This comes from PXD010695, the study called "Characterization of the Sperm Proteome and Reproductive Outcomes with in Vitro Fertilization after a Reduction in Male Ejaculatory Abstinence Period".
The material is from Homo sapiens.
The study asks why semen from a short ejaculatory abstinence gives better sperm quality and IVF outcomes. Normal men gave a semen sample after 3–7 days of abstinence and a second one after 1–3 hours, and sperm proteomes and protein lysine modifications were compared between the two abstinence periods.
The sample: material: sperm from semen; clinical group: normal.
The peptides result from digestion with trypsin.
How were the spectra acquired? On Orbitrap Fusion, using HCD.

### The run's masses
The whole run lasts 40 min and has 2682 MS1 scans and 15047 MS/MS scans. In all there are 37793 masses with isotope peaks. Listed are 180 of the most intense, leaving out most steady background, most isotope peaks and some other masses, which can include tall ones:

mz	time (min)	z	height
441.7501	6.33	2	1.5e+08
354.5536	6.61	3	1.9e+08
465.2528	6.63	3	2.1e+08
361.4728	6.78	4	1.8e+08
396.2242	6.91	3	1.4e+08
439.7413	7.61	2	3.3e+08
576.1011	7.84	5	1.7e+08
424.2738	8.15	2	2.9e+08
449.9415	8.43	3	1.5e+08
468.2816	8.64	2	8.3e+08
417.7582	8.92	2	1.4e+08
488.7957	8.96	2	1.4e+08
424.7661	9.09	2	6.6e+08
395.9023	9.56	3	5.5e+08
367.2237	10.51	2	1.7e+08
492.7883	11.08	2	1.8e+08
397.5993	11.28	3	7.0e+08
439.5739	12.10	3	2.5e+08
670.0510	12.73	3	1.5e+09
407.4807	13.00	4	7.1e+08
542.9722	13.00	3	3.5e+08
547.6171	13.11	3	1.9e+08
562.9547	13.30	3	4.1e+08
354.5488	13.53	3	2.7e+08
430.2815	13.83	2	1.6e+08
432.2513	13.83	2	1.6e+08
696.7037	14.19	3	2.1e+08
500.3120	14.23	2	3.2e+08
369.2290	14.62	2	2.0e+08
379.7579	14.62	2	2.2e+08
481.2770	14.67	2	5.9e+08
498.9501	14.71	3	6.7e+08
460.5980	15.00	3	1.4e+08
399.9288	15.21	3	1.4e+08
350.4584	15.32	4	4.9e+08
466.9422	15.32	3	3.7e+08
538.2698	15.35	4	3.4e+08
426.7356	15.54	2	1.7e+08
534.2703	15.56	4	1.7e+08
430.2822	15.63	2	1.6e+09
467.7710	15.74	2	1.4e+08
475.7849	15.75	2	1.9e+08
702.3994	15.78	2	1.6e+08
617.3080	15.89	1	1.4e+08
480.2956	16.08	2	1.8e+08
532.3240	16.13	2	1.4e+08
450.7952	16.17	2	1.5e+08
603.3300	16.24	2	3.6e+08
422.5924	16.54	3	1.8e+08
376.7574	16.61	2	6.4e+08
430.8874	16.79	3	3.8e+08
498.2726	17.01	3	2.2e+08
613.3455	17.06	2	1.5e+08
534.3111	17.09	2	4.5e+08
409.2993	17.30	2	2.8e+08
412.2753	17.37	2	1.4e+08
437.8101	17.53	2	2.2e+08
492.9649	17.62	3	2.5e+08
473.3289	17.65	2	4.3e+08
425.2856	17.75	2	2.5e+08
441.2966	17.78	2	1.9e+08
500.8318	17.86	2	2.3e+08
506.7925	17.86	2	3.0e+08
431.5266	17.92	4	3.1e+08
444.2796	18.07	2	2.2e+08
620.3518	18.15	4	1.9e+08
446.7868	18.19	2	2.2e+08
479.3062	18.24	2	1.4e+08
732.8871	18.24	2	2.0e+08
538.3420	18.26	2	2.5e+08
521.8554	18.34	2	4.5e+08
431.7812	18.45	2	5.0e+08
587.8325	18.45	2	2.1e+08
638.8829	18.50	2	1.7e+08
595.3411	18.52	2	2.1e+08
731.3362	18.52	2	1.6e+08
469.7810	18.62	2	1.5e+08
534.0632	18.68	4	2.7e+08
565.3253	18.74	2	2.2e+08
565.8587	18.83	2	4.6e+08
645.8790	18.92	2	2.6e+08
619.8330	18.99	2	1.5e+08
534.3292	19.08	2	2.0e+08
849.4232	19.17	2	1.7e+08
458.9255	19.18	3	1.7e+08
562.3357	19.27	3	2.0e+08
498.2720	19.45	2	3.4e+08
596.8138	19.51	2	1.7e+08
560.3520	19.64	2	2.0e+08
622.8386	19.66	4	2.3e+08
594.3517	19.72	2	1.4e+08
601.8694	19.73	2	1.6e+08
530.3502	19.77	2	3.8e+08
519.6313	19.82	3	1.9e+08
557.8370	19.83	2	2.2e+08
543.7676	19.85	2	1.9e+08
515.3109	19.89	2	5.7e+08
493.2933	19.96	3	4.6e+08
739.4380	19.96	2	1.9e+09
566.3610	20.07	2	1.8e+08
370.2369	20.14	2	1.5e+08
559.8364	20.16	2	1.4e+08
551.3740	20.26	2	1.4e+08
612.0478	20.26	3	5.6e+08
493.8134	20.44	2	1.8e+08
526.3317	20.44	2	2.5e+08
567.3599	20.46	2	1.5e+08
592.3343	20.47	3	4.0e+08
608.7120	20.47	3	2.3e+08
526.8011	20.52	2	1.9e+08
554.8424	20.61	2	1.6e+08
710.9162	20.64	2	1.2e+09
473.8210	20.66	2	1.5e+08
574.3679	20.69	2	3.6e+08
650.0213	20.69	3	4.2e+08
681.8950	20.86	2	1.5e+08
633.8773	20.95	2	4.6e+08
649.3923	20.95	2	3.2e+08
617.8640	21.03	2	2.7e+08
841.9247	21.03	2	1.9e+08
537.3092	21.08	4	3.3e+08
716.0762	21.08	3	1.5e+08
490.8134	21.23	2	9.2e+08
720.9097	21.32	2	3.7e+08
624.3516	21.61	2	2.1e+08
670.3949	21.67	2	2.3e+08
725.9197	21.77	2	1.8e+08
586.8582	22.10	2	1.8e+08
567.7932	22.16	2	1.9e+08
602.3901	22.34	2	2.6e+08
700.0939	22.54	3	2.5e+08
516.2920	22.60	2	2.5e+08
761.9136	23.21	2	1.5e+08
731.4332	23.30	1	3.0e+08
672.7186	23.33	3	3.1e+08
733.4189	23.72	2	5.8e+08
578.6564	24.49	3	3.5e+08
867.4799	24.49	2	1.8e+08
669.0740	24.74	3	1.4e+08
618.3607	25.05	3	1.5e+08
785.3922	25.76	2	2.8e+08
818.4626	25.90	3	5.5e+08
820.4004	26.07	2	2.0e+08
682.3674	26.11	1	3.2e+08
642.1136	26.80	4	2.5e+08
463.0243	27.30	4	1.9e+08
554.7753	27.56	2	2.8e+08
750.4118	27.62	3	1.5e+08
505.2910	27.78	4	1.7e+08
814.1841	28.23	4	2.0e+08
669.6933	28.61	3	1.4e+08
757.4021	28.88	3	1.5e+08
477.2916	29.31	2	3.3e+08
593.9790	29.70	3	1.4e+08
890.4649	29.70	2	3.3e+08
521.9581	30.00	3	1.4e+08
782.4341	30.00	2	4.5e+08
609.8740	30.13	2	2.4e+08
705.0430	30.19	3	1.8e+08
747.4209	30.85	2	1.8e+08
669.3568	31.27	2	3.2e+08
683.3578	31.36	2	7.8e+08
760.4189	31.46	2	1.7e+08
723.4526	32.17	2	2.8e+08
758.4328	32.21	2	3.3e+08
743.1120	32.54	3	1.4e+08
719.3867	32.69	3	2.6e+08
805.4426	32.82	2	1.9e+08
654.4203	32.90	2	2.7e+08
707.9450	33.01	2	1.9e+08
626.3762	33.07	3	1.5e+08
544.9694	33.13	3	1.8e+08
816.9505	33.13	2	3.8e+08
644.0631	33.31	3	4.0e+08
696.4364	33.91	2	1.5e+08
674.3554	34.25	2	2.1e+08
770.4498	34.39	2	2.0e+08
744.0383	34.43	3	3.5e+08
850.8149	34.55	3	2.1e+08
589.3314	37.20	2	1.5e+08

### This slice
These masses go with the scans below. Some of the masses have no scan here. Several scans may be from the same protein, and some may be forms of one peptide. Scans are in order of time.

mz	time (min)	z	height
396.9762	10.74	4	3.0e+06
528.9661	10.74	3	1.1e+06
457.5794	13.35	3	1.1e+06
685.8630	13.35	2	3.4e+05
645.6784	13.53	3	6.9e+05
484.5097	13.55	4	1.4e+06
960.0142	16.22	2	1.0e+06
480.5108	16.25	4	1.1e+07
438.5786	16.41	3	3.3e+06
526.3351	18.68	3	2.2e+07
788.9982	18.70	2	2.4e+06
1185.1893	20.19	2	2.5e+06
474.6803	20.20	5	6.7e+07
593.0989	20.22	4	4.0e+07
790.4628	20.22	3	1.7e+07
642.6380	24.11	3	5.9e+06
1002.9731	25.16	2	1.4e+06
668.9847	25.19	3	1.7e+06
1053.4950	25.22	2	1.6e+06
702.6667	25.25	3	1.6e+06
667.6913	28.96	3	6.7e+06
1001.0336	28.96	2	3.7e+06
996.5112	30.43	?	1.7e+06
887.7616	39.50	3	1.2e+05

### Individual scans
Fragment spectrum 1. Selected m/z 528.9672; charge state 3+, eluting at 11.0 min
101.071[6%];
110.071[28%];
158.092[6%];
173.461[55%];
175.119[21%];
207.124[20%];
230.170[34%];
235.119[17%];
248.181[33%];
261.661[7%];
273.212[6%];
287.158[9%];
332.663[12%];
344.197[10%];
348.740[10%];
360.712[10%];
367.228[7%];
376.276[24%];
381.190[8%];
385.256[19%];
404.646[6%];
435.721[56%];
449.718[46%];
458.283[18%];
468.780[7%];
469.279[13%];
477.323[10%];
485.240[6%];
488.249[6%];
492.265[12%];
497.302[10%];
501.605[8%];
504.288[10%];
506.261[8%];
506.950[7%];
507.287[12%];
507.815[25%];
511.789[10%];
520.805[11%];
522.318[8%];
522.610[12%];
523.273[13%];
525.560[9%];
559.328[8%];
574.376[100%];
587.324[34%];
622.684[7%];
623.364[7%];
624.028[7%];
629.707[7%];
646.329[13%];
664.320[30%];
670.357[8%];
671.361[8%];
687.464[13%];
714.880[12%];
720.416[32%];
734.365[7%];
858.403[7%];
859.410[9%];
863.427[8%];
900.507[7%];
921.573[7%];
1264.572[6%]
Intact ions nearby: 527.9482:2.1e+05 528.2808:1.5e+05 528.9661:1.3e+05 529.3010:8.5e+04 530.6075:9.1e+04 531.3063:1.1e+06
Fragment ions: {"376.276": "y1", "477.323": "y2", "574.376": "y3", "687.464": "y4", "921.573": "y6", "367.228": "b1", "504.288": "b2", "664.320": "b3", "332.663": "b3^2", "381.190": "b4^2", "449.718": "b5^2", "506.261": "b6^2", "110.071": "H immonium", "230.170": "intact tag"}
Match: [TMT6plex]-HHC[Carbamidomethyl]PHLPTK[TMT6plex] (firm, 99%)

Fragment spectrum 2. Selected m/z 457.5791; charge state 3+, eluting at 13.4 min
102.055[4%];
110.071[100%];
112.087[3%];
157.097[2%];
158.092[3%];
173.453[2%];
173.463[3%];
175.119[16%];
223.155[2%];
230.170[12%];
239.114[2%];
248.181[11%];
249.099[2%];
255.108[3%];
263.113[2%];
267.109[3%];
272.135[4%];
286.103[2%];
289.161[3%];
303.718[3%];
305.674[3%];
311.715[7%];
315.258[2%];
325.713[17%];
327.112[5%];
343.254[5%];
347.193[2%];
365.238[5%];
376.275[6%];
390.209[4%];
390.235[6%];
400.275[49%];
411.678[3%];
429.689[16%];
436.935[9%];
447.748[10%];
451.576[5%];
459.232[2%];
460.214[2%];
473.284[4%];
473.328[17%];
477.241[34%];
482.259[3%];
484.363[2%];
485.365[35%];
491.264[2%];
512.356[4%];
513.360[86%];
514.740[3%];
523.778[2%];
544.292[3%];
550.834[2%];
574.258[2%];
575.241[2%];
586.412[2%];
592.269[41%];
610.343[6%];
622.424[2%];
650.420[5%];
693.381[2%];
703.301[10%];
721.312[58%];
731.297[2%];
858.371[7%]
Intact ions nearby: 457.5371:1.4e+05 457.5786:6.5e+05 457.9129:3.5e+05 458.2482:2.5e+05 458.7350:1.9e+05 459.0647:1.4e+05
Fragment ions: {"175.119": "y1", "289.161": "y2", "390.209": "y3", "477.241": "y4", "592.269": "y5", "721.312": "y6", "858.371": "y7", "429.689": "y7^2", "514.740": "y9^2", "343.254": "b1", "400.275": "b2", "513.360": "b3", "650.420": "b4", "325.713": "b4^2", "390.235": "b5^2", "447.748": "b6^2", "491.264": "b7^2", "158.092": "y1-NH3", "272.135": "y2-NH3", "459.232": "y4-H2O", "460.214": "y4-NH3", "574.258": "y5-H2O", "575.241": "y5-NH3", "703.301": "y6-H2O", "482.259": "b7-H2O^2", "315.258": "a1", "485.365": "a3", "622.424": "a4", "451.576": "precursor-H2O^3", "239.114": "int HE-CO", "249.099": "int HE-H2O", "267.109": "int HE", "102.055": "E immonium", "110.071": "H immonium", "112.087": "R-NH3 immonium", "230.170": "intact tag"}
Match: [TMT6plex]-LGIHEDSTNR (firm, 99%)

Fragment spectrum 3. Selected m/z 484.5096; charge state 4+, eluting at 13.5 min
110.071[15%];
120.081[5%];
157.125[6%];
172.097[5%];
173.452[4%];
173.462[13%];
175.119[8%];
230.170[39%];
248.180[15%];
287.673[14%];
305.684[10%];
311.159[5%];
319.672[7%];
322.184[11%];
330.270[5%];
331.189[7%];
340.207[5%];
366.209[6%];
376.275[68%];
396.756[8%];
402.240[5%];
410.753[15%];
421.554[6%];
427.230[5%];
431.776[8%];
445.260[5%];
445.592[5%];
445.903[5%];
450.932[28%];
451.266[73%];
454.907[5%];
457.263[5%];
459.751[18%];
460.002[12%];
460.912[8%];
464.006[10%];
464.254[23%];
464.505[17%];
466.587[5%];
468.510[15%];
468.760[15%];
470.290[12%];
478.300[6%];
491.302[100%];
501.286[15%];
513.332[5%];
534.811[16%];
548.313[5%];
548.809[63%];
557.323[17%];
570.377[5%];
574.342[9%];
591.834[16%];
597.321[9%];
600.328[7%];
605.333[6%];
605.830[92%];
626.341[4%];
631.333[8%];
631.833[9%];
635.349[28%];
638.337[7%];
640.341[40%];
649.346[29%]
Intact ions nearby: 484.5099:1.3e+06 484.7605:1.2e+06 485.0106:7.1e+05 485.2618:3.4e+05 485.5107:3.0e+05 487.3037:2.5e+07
Fragment ions: {"376.275": "y1", "491.302": "y2", "638.337": "y3", "319.672": "y3^2", "305.684": "b3^2", "410.753": "b5^2", "548.809": "b7^2", "366.209": "b7^3", "605.830": "b8^2", "649.346": "b9^2", "574.342": "y3-CH4SO", "287.673": "y3-CH4SO^2", "311.159": "y3-NH3^2", "402.240": "b5-NH3^2", "597.321": "b8-NH3^2", "640.341": "b9-H2O^2", "468.510": "precursor-CH4SO^4", "110.071": "H immonium", "120.081": "F immonium", "230.170": "intact tag", "468.760": "precursor-CH4SO^4 isotope"}
Match: [TMT6plex]-SHRPIFENSM[Oxidation]DK[TMT6plex] (firm, 99%)

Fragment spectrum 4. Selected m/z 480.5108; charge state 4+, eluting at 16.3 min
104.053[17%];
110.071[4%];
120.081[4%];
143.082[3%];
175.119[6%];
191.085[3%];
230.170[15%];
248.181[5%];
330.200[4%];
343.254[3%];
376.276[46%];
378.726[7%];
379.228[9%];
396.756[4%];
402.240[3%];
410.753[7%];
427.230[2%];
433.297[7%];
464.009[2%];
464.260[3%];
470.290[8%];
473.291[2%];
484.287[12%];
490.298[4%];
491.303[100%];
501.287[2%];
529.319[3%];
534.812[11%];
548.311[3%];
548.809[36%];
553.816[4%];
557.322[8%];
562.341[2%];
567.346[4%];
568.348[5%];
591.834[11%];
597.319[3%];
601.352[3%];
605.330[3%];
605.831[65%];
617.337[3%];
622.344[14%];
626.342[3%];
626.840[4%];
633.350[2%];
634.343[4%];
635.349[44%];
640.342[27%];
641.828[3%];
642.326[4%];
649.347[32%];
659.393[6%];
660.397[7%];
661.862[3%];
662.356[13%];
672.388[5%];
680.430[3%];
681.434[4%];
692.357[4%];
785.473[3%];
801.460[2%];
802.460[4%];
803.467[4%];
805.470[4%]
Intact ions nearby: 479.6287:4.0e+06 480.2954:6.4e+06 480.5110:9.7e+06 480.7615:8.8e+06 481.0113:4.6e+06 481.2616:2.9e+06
Compared with scan 3, the neutral mass is about 16.00 Da lighter. The peaks in common include that scan's b5^2, b7^2, b8^2, b9^2, y1 and y2. Moved by the same mass: scan 3's y3 to 622.344.
Fragment ions: {"376.276": "y1", "491.303": "y2", "622.344": "y3", "410.753": "b5^2", "484.287": "b6^2", "548.809": "b7^2", "605.831": "b8^2", "649.347": "b9^2", "473.291": "y2-H2O", "803.467": "b5-NH3", "402.240": "b5-NH3^2", "597.319": "b8-NH3^2", "640.342": "b9-H2O^2", "104.053": "M immonium", "110.071": "H immonium", "120.081": "F immonium", "230.170": "intact tag"}
Match: [TMT6plex]-SHRPIFENSMDK[TMT6plex] (firm, 99%)
Further peaks fit a co-eluting peptide: [TMT6plex]-IHSLPPEGK[TMT6plex] (3+, m/z 479.29): y2 433.297, y3 562.341, b3 567.346, y4 659.393, b4 680.430

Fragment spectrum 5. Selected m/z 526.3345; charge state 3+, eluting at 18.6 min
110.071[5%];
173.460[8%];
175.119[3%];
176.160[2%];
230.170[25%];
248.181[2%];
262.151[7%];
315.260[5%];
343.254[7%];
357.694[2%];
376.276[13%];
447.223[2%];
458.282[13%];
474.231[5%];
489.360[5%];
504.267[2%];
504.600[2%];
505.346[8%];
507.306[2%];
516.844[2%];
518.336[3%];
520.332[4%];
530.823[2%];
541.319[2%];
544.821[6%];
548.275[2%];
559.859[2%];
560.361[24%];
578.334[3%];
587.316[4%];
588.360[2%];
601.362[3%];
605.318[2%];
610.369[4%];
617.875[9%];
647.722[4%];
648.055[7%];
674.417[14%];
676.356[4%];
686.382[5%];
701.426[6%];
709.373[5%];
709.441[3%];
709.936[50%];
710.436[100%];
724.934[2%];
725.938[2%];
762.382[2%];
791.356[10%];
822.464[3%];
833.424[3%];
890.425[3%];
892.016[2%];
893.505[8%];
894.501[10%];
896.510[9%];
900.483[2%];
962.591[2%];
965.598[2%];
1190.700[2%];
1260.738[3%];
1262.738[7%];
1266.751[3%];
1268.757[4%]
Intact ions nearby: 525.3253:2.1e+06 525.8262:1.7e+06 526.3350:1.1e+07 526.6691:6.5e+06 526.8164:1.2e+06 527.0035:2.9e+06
Fragment ions: {"376.276": "y1", "489.360": "y2", "516.844": "y5^2", "560.361": "y6^2", "617.875": "y7^2", "343.254": "b1", "458.282": "b2", "544.821": "b6^2", "601.362": "b7^2", "315.260": "a1", "520.332": "precursor-H2O^3", "230.170": "intact tag"}
Match: [TMT6plex]-LDSGK[TMT6plex]ELK[TMT6plex] (good, 95%)

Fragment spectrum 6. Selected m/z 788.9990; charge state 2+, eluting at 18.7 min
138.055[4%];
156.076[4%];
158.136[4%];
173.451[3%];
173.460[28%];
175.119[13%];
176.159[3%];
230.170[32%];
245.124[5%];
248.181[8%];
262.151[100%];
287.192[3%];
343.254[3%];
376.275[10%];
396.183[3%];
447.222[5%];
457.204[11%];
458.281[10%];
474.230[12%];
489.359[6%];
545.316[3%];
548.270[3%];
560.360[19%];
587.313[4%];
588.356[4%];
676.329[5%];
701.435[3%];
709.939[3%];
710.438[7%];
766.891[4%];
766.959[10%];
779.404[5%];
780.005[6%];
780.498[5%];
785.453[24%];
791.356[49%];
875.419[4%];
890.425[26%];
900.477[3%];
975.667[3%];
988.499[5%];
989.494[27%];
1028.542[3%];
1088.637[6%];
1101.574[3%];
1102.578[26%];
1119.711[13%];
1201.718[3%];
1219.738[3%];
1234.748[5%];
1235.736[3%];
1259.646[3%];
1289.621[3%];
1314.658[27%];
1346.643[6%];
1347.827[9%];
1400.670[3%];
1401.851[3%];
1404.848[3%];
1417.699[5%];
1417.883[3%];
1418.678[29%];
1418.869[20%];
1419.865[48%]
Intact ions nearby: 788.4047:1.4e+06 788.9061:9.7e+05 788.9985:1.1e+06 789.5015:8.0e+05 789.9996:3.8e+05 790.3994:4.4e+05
The same neutral mass as scan 5, at another charge and at about the same time. Shared peaks include that scan's b1, b2, y1, y2 and y6^2.
Fragment ions: {"376.275": "y1", "489.359": "y2", "975.667": "y4", "1119.711": "y6", "560.360": "y6^2", "1234.748": "y7", "343.254": "b1", "458.281": "b2", "545.316": "b3", "1088.637": "b6", "1201.718": "b7", "230.170": "intact tag"}
Match: [TMT6plex]-LDSGK[TMT6plex]ELK[TMT6plex] (good, 90%)
Further peaks fit a co-eluting peptide: [TMT6plex]-GC[Carbamidomethyl]TQDVVLPDSR (2+, m/z 788.40): y1 175.119, y2 262.151, b2 447.222, y4 474.230, b3 548.270, y5 587.313, b4 676.329, y7 785.453, b5 791.356, b6 890.425, y8 900.477, b7 989.494, y9 1028.542, b8 1102.578, y11 1289.621, b10 1314.658

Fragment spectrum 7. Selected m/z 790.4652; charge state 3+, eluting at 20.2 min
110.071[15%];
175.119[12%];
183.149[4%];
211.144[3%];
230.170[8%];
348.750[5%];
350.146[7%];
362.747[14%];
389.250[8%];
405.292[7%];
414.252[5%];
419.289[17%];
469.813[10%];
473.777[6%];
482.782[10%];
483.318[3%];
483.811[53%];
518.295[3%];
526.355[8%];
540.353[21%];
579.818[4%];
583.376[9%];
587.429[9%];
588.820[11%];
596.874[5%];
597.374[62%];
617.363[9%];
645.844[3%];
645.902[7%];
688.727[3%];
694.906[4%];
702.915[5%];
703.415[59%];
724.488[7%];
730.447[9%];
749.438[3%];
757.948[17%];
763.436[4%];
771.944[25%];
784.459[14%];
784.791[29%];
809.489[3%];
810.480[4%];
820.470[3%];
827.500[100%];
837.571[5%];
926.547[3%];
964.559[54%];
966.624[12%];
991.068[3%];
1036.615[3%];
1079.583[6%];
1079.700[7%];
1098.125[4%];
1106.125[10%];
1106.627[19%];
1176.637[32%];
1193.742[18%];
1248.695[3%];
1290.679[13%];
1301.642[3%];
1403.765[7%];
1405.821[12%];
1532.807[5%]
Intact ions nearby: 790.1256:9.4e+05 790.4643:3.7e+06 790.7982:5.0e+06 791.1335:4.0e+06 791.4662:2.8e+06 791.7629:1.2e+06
Fragment ions: {"175.119": "y1", "389.250": "y3", "518.295": "y4", "617.363": "y5", "730.447": "y6", "827.500": "y7", "414.252": "y7^2", "964.559": "y8", "482.782": "y8^2", "1079.583": "y9", "1176.637": "y10", "588.820": "y10^2", "1290.679": "y11", "645.844": "y11^2", "1403.765": "y12", "1532.807": "y13", "587.429": "b1", "724.488": "b2", "362.747": "b2^2", "837.571": "b3", "419.289": "b3^2", "483.811": "b4^2", "1079.700": "b5", "540.353": "b5^2", "1193.742": "b6", "597.374": "b6^2", "645.902": "b7^2", "1405.821": "b8", "703.415": "b8^2", "771.944": "b9^2", "820.470": "b10^2", "926.547": "b12^2", "991.068": "b13^2", "1098.125": "b15^2", "809.489": "y7-H2O", "810.480": "y7-NH3", "473.777": "y8-H2O^2", "579.818": "y10-H2O^2", "694.906": "b8-NH3^2", "763.436": "b9-NH3^2", "784.459": "precursor-H2O^3", "784.791": "precursor-NH3^3", "183.149": "int PI-CO", "211.144": "int PI", "350.146": "int PDH", "110.071": "H immonium", "230.170": "intact tag"}
Match: [TMT6plex]-K[TMT6plex]HLEINPDHPIVETLR (firm, 99%)

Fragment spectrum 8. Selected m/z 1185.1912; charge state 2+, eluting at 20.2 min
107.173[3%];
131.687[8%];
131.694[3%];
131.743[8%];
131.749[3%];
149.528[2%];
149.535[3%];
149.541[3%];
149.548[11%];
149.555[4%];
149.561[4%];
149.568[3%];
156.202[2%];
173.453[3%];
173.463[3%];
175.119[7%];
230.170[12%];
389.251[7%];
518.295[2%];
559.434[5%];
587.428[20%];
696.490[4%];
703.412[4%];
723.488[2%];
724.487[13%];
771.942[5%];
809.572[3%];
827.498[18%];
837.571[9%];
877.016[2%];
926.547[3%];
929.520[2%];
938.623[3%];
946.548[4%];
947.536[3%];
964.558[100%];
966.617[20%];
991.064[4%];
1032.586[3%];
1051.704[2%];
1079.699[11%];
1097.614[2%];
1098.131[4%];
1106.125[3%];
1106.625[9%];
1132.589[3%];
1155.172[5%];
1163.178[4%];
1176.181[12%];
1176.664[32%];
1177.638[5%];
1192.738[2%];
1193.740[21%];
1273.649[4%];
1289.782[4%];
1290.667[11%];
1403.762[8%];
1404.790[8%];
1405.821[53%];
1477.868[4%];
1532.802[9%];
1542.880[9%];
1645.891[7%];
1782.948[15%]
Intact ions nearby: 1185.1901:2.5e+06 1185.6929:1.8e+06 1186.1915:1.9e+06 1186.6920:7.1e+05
Same neutral mass as scan 7, at another charge and at about the same time. The peaks in common include that scan's b15^2, y1, y3, y4, y7, y8, y12 and y13.
Fragment ions: {"175.119": "y1", "389.251": "y3", "518.295": "y4", "827.498": "y7", "964.558": "y8", "1403.762": "y12", "1532.802": "y13", "1645.891": "y14", "1782.948": "y15", "587.428": "b1", "724.487": "b2", "837.571": "b3", "966.617": "b4", "1079.699": "b5", "1193.740": "b6", "1405.821": "b8", "703.412": "b8^2", "1542.880": "b9", "771.942": "b9^2", "877.016": "b11^2", "926.547": "b12^2", "991.064": "b13^2", "1098.131": "b15^2", "946.548": "y8-H2O", "947.536": "y8-NH3", "1273.649": "y11-NH3", "1032.586": "b14-H2O^2", "559.434": "a1", "696.490": "a2", "809.572": "a3", "938.623": "a4", "1051.704": "a5", "1176.181": "precursor-H2O^2", "230.170": "intact tag"}
Match: [TMT6plex]-K[TMT6plex]HLEINPDHPIVETLR (firm, 99%)

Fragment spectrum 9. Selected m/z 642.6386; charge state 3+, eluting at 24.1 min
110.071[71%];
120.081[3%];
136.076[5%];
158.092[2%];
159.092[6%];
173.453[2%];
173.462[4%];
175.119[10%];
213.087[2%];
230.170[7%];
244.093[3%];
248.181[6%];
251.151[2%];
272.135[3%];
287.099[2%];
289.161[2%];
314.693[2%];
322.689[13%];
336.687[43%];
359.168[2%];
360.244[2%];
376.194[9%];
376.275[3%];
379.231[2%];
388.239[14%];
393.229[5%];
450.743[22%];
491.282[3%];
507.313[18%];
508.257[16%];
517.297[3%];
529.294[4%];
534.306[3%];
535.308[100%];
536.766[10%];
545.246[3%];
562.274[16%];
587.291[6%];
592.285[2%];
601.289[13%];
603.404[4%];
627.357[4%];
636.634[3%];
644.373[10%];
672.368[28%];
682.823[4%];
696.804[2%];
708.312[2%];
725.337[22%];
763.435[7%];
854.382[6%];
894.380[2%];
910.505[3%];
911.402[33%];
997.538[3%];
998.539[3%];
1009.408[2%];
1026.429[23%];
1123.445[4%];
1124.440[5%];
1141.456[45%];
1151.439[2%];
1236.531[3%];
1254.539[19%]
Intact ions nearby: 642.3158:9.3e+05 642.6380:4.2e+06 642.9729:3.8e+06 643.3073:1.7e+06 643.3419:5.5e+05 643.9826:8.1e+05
Fragment ions: {"175.119": "y1", "289.161": "y2", "376.194": "y3", "562.274": "y4", "725.337": "y5", "854.382": "y6", "911.402": "y7", "1026.429": "y8", "1141.456": "y9", "1254.539": "y10", "388.239": "b2", "535.308": "b3", "672.368": "b4", "336.687": "b4^2", "393.229": "b5^2", "450.743": "b6^2", "508.257": "b7^2", "536.766": "b8^2", "601.289": "b9^2", "682.823": "b10^2", "158.092": "y1-NH3", "272.135": "y2-NH3", "359.168": "y3-NH3", "545.246": "y4-NH3", "708.312": "y5-NH3", "894.380": "y7-NH3", "1009.408": "y8-NH3", "1123.445": "y9-H2O", "1236.531": "y10-H2O", "517.297": "b3-H2O", "592.285": "b9-H2O^2", "360.244": "a2", "507.313": "a3", "644.373": "a4", "636.634": "precursor-H2O^3", "251.151": "int HL", "110.071": "H immonium", "120.081": "F immonium", "136.076": "Y immonium", "159.092": "W immonium", "230.170": "intact tag", "1124.440": "y9-H2O isotope"}
Match: [TMT6plex]-GTFHLDDGEYWSNR (firm, 99%)

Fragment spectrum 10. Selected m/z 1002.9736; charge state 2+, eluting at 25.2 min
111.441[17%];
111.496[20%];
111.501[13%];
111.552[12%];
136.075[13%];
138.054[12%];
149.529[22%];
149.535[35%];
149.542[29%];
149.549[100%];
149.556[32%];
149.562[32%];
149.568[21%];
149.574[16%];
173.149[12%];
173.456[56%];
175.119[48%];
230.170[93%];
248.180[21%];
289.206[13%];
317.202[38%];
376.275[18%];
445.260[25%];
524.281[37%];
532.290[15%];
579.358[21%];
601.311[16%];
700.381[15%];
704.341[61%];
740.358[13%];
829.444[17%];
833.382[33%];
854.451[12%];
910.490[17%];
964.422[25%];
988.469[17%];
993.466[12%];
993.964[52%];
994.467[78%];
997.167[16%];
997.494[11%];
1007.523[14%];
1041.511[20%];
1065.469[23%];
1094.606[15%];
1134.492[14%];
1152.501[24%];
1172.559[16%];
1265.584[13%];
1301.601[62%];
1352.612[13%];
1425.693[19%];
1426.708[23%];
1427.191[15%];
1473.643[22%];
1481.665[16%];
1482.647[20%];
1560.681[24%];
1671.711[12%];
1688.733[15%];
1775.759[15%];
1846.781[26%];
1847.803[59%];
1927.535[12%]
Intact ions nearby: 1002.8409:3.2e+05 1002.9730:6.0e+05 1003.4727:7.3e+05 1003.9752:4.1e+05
Fragment ions: {"175.119": "y1", "524.281": "y4", "740.358": "y6", "1041.511": "y9", "1172.559": "y10", "1301.601": "y11", "1473.643": "y13", "1560.681": "y14", "1688.733": "y15", "317.202": "b1", "445.260": "b2", "532.290": "b3", "704.341": "b5", "833.382": "b6", "964.422": "b7", "1065.469": "b8", "1152.501": "b9", "1265.584": "b10", "1352.612": "b11", "1481.665": "b12", "1671.711": "y15-NH3", "1134.492": "b9-H2O", "289.206": "a1", "993.964": "precursor-H2O^2", "136.075": "Y immonium", "230.170": "intact tag", "994.467": "precursor-H2O^2 isotope"}
Match: [TMT6plex]-SQSGDEMTSLSEYVSR (firm, 99%)

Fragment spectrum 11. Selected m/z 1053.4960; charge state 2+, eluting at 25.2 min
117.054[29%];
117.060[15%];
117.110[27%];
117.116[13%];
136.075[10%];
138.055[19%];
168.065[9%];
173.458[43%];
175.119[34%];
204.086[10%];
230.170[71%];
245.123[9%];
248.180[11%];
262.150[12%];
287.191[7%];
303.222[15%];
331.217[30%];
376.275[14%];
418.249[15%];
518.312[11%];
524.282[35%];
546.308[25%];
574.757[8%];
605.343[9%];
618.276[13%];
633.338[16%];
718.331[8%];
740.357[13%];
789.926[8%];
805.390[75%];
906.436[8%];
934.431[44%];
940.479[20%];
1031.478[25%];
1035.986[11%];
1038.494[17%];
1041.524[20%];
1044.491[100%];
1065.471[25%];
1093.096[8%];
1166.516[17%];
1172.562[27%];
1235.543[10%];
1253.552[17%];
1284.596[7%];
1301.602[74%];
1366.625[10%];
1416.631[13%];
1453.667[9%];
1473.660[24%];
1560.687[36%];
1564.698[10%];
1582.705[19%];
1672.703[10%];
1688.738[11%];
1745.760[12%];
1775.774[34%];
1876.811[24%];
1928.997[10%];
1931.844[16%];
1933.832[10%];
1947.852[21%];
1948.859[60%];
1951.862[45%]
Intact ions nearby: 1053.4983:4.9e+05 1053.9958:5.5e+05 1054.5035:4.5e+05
Relative to scan 10, this peptide measures about 101.04 Da heavier. Shared peaks include scan 10's y4, y6, y9, y10, y11, y13, y14 and y15. Shifted by that mass: scan 10's b1 to 418.249 (b2 here), b2 to 546.308 (b3 here), b3 to 633.338 (b4 here), b5 to 805.390 (b6 here), b6 to 934.431 (b7 here).
Fragment ions: {"175.119": "y1", "262.150": "y2", "524.282": "y4", "740.357": "y6", "940.479": "y8", "1041.524": "y9", "1172.562": "y10", "1301.602": "y11", "1416.631": "y12", "1473.660": "y13", "1560.687": "y14", "1688.738": "y15", "1775.774": "y16", "331.217": "b1", "418.249": "b2", "546.308": "b3", "633.338": "b4", "805.390": "b6", "934.431": "b7", "1065.471": "b8", "1166.516": "b9", "1253.552": "b10", "1366.625": "b11", "1453.667": "b12", "1582.705": "b13", "1745.760": "b14", "245.123": "y2-NH3", "1235.543": "b10-H2O", "1564.698": "b13-H2O", "303.222": "a1", "518.312": "a3", "605.343": "a4", "906.436": "a7", "1044.491": "precursor-H2O^2", "136.075": "Y immonium", "230.170": "intact tag"}
Match: [TMT6plex]-TSQSGDEMTSLSEYVSR (firm, 99%)

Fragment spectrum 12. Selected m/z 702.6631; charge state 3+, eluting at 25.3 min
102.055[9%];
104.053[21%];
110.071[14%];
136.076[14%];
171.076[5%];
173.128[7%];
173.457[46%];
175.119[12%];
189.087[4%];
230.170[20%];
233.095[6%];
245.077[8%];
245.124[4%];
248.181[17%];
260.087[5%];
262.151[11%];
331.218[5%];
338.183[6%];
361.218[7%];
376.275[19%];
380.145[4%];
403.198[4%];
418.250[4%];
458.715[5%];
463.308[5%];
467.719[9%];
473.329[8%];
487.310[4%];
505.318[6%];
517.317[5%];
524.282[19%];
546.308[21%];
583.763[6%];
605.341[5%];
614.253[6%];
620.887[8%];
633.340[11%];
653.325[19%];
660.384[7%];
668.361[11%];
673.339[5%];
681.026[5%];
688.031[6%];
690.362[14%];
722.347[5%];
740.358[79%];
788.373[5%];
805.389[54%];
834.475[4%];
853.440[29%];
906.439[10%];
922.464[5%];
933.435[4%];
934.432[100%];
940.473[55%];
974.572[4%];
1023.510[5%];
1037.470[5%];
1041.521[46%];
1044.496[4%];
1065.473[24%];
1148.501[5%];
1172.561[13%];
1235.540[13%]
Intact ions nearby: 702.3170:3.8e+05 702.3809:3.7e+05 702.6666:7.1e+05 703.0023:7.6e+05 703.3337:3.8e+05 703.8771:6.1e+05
The same neutral mass as scan 11, at another charge and at about the same time. Shared peaks include that scan's b8, y1, y2, y4, y6, y8, y9 and y10.
Fragment ions: {"175.119": "y1", "262.151": "y2", "361.218": "y3", "524.282": "y4", "653.325": "y5", "740.358": "y6", "853.440": "y7", "940.473": "y8", "1041.521": "y9", "1172.561": "y10", "331.218": "b1", "418.250": "b2", "546.308": "b3", "633.340": "b4", "690.362": "b5", "805.389": "b6", "934.432": "b7", "1065.473": "b8", "245.124": "y2-NH3", "722.347": "y6-H2O", "922.464": "y8-H2O", "1023.510": "y9-H2O", "673.339": "b5-NH3", "1148.501": "b9-H2O", "1235.540": "b10-H2O", "605.341": "a4", "906.439": "a7", "1037.470": "a8", "171.076": "int TS-H2O", "189.087": "int TS", "233.095": "int MT", "245.077": "int DE", "260.087": "int SGD", "380.145": "int SEY", "102.055": "E immonium", "104.053": "M immonium", "136.076": "Y immonium", "230.170": "intact tag"}
Match: [TMT6plex]-TSQSGDEMTSLSEYVSR (firm, 99%)

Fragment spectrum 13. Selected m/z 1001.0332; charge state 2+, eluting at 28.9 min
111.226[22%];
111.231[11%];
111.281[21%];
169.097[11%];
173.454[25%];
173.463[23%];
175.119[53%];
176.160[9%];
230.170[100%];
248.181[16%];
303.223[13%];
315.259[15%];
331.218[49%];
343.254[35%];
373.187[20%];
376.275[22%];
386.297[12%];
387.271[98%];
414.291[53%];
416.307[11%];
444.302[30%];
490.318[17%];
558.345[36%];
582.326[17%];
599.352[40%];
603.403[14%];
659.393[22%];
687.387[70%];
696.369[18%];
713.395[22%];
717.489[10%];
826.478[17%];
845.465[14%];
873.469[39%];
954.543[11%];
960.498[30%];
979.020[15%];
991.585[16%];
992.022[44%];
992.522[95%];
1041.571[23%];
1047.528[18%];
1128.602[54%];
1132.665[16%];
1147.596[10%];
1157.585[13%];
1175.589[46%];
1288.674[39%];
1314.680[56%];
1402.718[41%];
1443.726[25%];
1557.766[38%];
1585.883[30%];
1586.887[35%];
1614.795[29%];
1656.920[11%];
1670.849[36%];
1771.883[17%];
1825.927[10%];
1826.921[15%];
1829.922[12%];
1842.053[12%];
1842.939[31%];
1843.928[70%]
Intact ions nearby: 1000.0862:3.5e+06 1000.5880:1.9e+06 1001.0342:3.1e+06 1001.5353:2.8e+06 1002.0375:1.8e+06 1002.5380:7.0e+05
Fragment ions: {"175.119": "y1", "387.271": "y3", "599.352": "y5", "713.395": "y6", "826.478": "y7", "954.543": "y8", "1041.571": "y9", "1128.602": "y10", "1314.680": "y11", "1443.726": "y12", "1557.766": "y13", "1670.849": "y14", "331.218": "b1", "444.302": "b2", "558.345": "b3", "687.387": "b4", "873.469": "b5", "960.498": "b6", "1047.528": "b7", "1175.589": "b8", "1288.674": "b9", "1402.718": "b10", "1614.795": "b12", "582.326": "y5-NH3", "696.369": "y6-NH3", "1157.585": "b8-H2O", "303.223": "a1", "416.307": "a2", "659.393": "a4", "1147.596": "a8", "992.022": "precursor-H2O^2", "992.522": "precursor-NH3^2", "230.170": "intact tag"}
Match: [TMT6plex]-TLNEWSSQINPDLVR (firm, 99%)

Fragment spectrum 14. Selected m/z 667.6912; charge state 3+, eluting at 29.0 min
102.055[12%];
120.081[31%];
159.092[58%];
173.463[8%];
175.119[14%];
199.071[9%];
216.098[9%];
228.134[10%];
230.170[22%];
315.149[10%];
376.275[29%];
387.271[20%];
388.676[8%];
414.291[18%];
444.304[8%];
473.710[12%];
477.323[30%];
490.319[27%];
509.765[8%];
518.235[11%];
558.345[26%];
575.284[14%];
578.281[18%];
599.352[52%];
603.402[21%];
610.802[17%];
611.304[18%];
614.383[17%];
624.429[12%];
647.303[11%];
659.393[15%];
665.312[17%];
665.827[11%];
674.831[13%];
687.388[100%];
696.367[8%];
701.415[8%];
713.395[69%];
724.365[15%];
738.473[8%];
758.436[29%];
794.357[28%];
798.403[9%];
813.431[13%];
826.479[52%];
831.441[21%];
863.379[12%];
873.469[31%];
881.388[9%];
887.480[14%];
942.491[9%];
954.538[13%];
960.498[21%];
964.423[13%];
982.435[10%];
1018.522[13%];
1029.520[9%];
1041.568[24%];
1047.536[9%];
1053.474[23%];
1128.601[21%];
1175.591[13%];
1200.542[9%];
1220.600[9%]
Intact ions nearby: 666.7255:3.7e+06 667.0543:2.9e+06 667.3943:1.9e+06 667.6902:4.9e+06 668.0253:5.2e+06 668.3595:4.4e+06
Same neutral mass as scan 13, at another charge and at about the same time. The peaks in common include scan 13's y1, y3, y5, y6, y7, y8, y9 and y10.
Fragment ions: {"175.119": "y1", "387.271": "y3", "599.352": "y5", "713.395": "y6", "826.479": "y7", "954.538": "y8", "1041.568": "y9", "1128.601": "y10", "444.304": "b2", "558.345": "b3", "687.388": "b4", "873.469": "b5", "960.498": "b6", "1047.536": "b7", "1175.591": "b8", "696.367": "y6-NH3", "942.491": "b6-H2O", "1029.520": "b7-H2O", "659.393": "a4", "216.098": "int SQ", "228.134": "int LN", "102.055": "E immonium", "159.092": "W immonium", "230.170": "intact tag"}
Match: [TMT6plex]-TLNEWSSQINPDLVR (firm, 99%)

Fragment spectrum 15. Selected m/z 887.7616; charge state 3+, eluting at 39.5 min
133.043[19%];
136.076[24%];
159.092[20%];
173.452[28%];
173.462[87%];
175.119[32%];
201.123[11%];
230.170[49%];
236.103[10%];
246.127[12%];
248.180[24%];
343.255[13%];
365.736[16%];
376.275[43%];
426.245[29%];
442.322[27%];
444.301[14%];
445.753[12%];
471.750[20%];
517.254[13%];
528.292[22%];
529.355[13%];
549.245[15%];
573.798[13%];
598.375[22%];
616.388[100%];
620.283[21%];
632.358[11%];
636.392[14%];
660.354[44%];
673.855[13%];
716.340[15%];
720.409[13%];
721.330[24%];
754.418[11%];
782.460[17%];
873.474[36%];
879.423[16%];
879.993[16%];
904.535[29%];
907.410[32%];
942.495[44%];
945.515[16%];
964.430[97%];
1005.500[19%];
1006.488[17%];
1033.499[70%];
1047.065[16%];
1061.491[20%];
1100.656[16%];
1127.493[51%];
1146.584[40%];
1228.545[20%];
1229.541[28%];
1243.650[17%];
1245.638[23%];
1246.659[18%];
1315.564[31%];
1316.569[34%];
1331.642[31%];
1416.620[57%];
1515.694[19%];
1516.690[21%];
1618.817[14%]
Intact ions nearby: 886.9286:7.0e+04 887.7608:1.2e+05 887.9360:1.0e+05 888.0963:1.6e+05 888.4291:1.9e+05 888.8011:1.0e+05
Fragment ions: {"175.119": "y1", "549.245": "y4", "620.283": "y5", "721.330": "y6", "907.410": "y7", "964.430": "y8", "1127.493": "y9", "1228.545": "y10", "1315.564": "y11", "1416.620": "y12", "1515.694": "y13", "343.255": "b1", "442.322": "b2", "529.355": "b3", "616.388": "b4", "873.474": "b6", "1033.499": "b7", "1146.584": "b8", "598.375": "b4-H2O", "1005.500": "a7", "201.123": "int VT", "133.043": "C(cam) immonium", "136.076": "Y immonium", "159.092": "W immonium", "230.170": "intact tag", "1229.541": "y10 isotope", "1316.569": "y11 isotope", "1516.690": "y13 isotope"}
Match: [TMT6plex]-LVSSPC[Carbamidomethyl]C[Carbamidomethyl]IVTSTYGWTANMER (firm, 99%)

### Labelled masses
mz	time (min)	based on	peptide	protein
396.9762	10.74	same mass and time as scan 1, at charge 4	[TMT6plex]-HHC[Carbamidomethyl]PHLPTK[TMT6plex]	SAXO1
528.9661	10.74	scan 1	[TMT6plex]-HHC[Carbamidomethyl]PHLPTK[TMT6plex]	SAXO1
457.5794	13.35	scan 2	[TMT6plex]-LGIHEDSTNR	HSP90AB1
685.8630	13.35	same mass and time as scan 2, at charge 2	[TMT6plex]-LGIHEDSTNR	HSP90AB1
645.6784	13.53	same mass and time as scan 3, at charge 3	[TMT6plex]-SHRPIFENSM[Oxidation]DK[TMT6plex]	SPATA6
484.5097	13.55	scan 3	[TMT6plex]-SHRPIFENSM[Oxidation]DK[TMT6plex]	SPATA6
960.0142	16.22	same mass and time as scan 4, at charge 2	[TMT6plex]-SHRPIFENSMDK[TMT6plex]	SPATA6
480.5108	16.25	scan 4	[TMT6plex]-SHRPIFENSMDK[TMT6plex]	SPATA6
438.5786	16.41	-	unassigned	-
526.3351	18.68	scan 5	[TMT6plex]-LDSGK[TMT6plex]ELK[TMT6plex]	HSP90AB1 (or a close relative)
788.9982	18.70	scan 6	[TMT6plex]-LDSGK[TMT6plex]ELK[TMT6plex]	HSP90AB1 (or a close relative)
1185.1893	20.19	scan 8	[TMT6plex]-K[TMT6plex]HLEINPDHPIVETLR	HSP90AB1
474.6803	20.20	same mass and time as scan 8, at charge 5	[TMT6plex]-K[TMT6plex]HLEINPDHPIVETLR	HSP90AB1
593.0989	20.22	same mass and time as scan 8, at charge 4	[TMT6plex]-K[TMT6plex]HLEINPDHPIVETLR	HSP90AB1
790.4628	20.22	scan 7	[TMT6plex]-K[TMT6plex]HLEINPDHPIVETLR	HSP90AB1
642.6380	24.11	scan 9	[TMT6plex]-GTFHLDDGEYWSNR	SPATA6
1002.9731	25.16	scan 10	[TMT6plex]-SQSGDEMTSLSEYVSR	HSP90AB1
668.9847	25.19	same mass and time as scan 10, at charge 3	[TMT6plex]-SQSGDEMTSLSEYVSR	HSP90AB1
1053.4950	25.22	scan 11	[TMT6plex]-TSQSGDEMTSLSEYVSR	HSP90AB1
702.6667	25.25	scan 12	[TMT6plex]-TSQSGDEMTSLSEYVSR	HSP90AB1
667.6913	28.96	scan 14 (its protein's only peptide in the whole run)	[TMT6plex]-TLNEWSSQINPDLVR	GCLM (rests on one peptide)
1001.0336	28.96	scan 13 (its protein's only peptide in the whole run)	[TMT6plex]-TLNEWSSQINPDLVR	GCLM (rests on one peptide)
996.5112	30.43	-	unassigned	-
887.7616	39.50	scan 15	[TMT6plex]-LVSSPC[Carbamidomethyl]C[Carbamidomethyl]IVTSTYGWTANMER	HSP90AB1

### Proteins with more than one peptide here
- Scans 2, 5, 6, 7, 8, 10, 11, 12 and 15: 6 peptides of Heat shock protein HSP 90-beta (HSP90AB1, P08238). These scans cover residues 65-72, 439-448, 459-475, 584-604 and 624-639 of its 724 residues. 1 of the peptides could also come from a close relative.
- Scans 3, 4 and 9: 2 peptides of Spermatogenesis-associated protein 6 (SPATA6, Q9NWH7). These scans cover residues 436-449 and 457-468 of its 488 residues.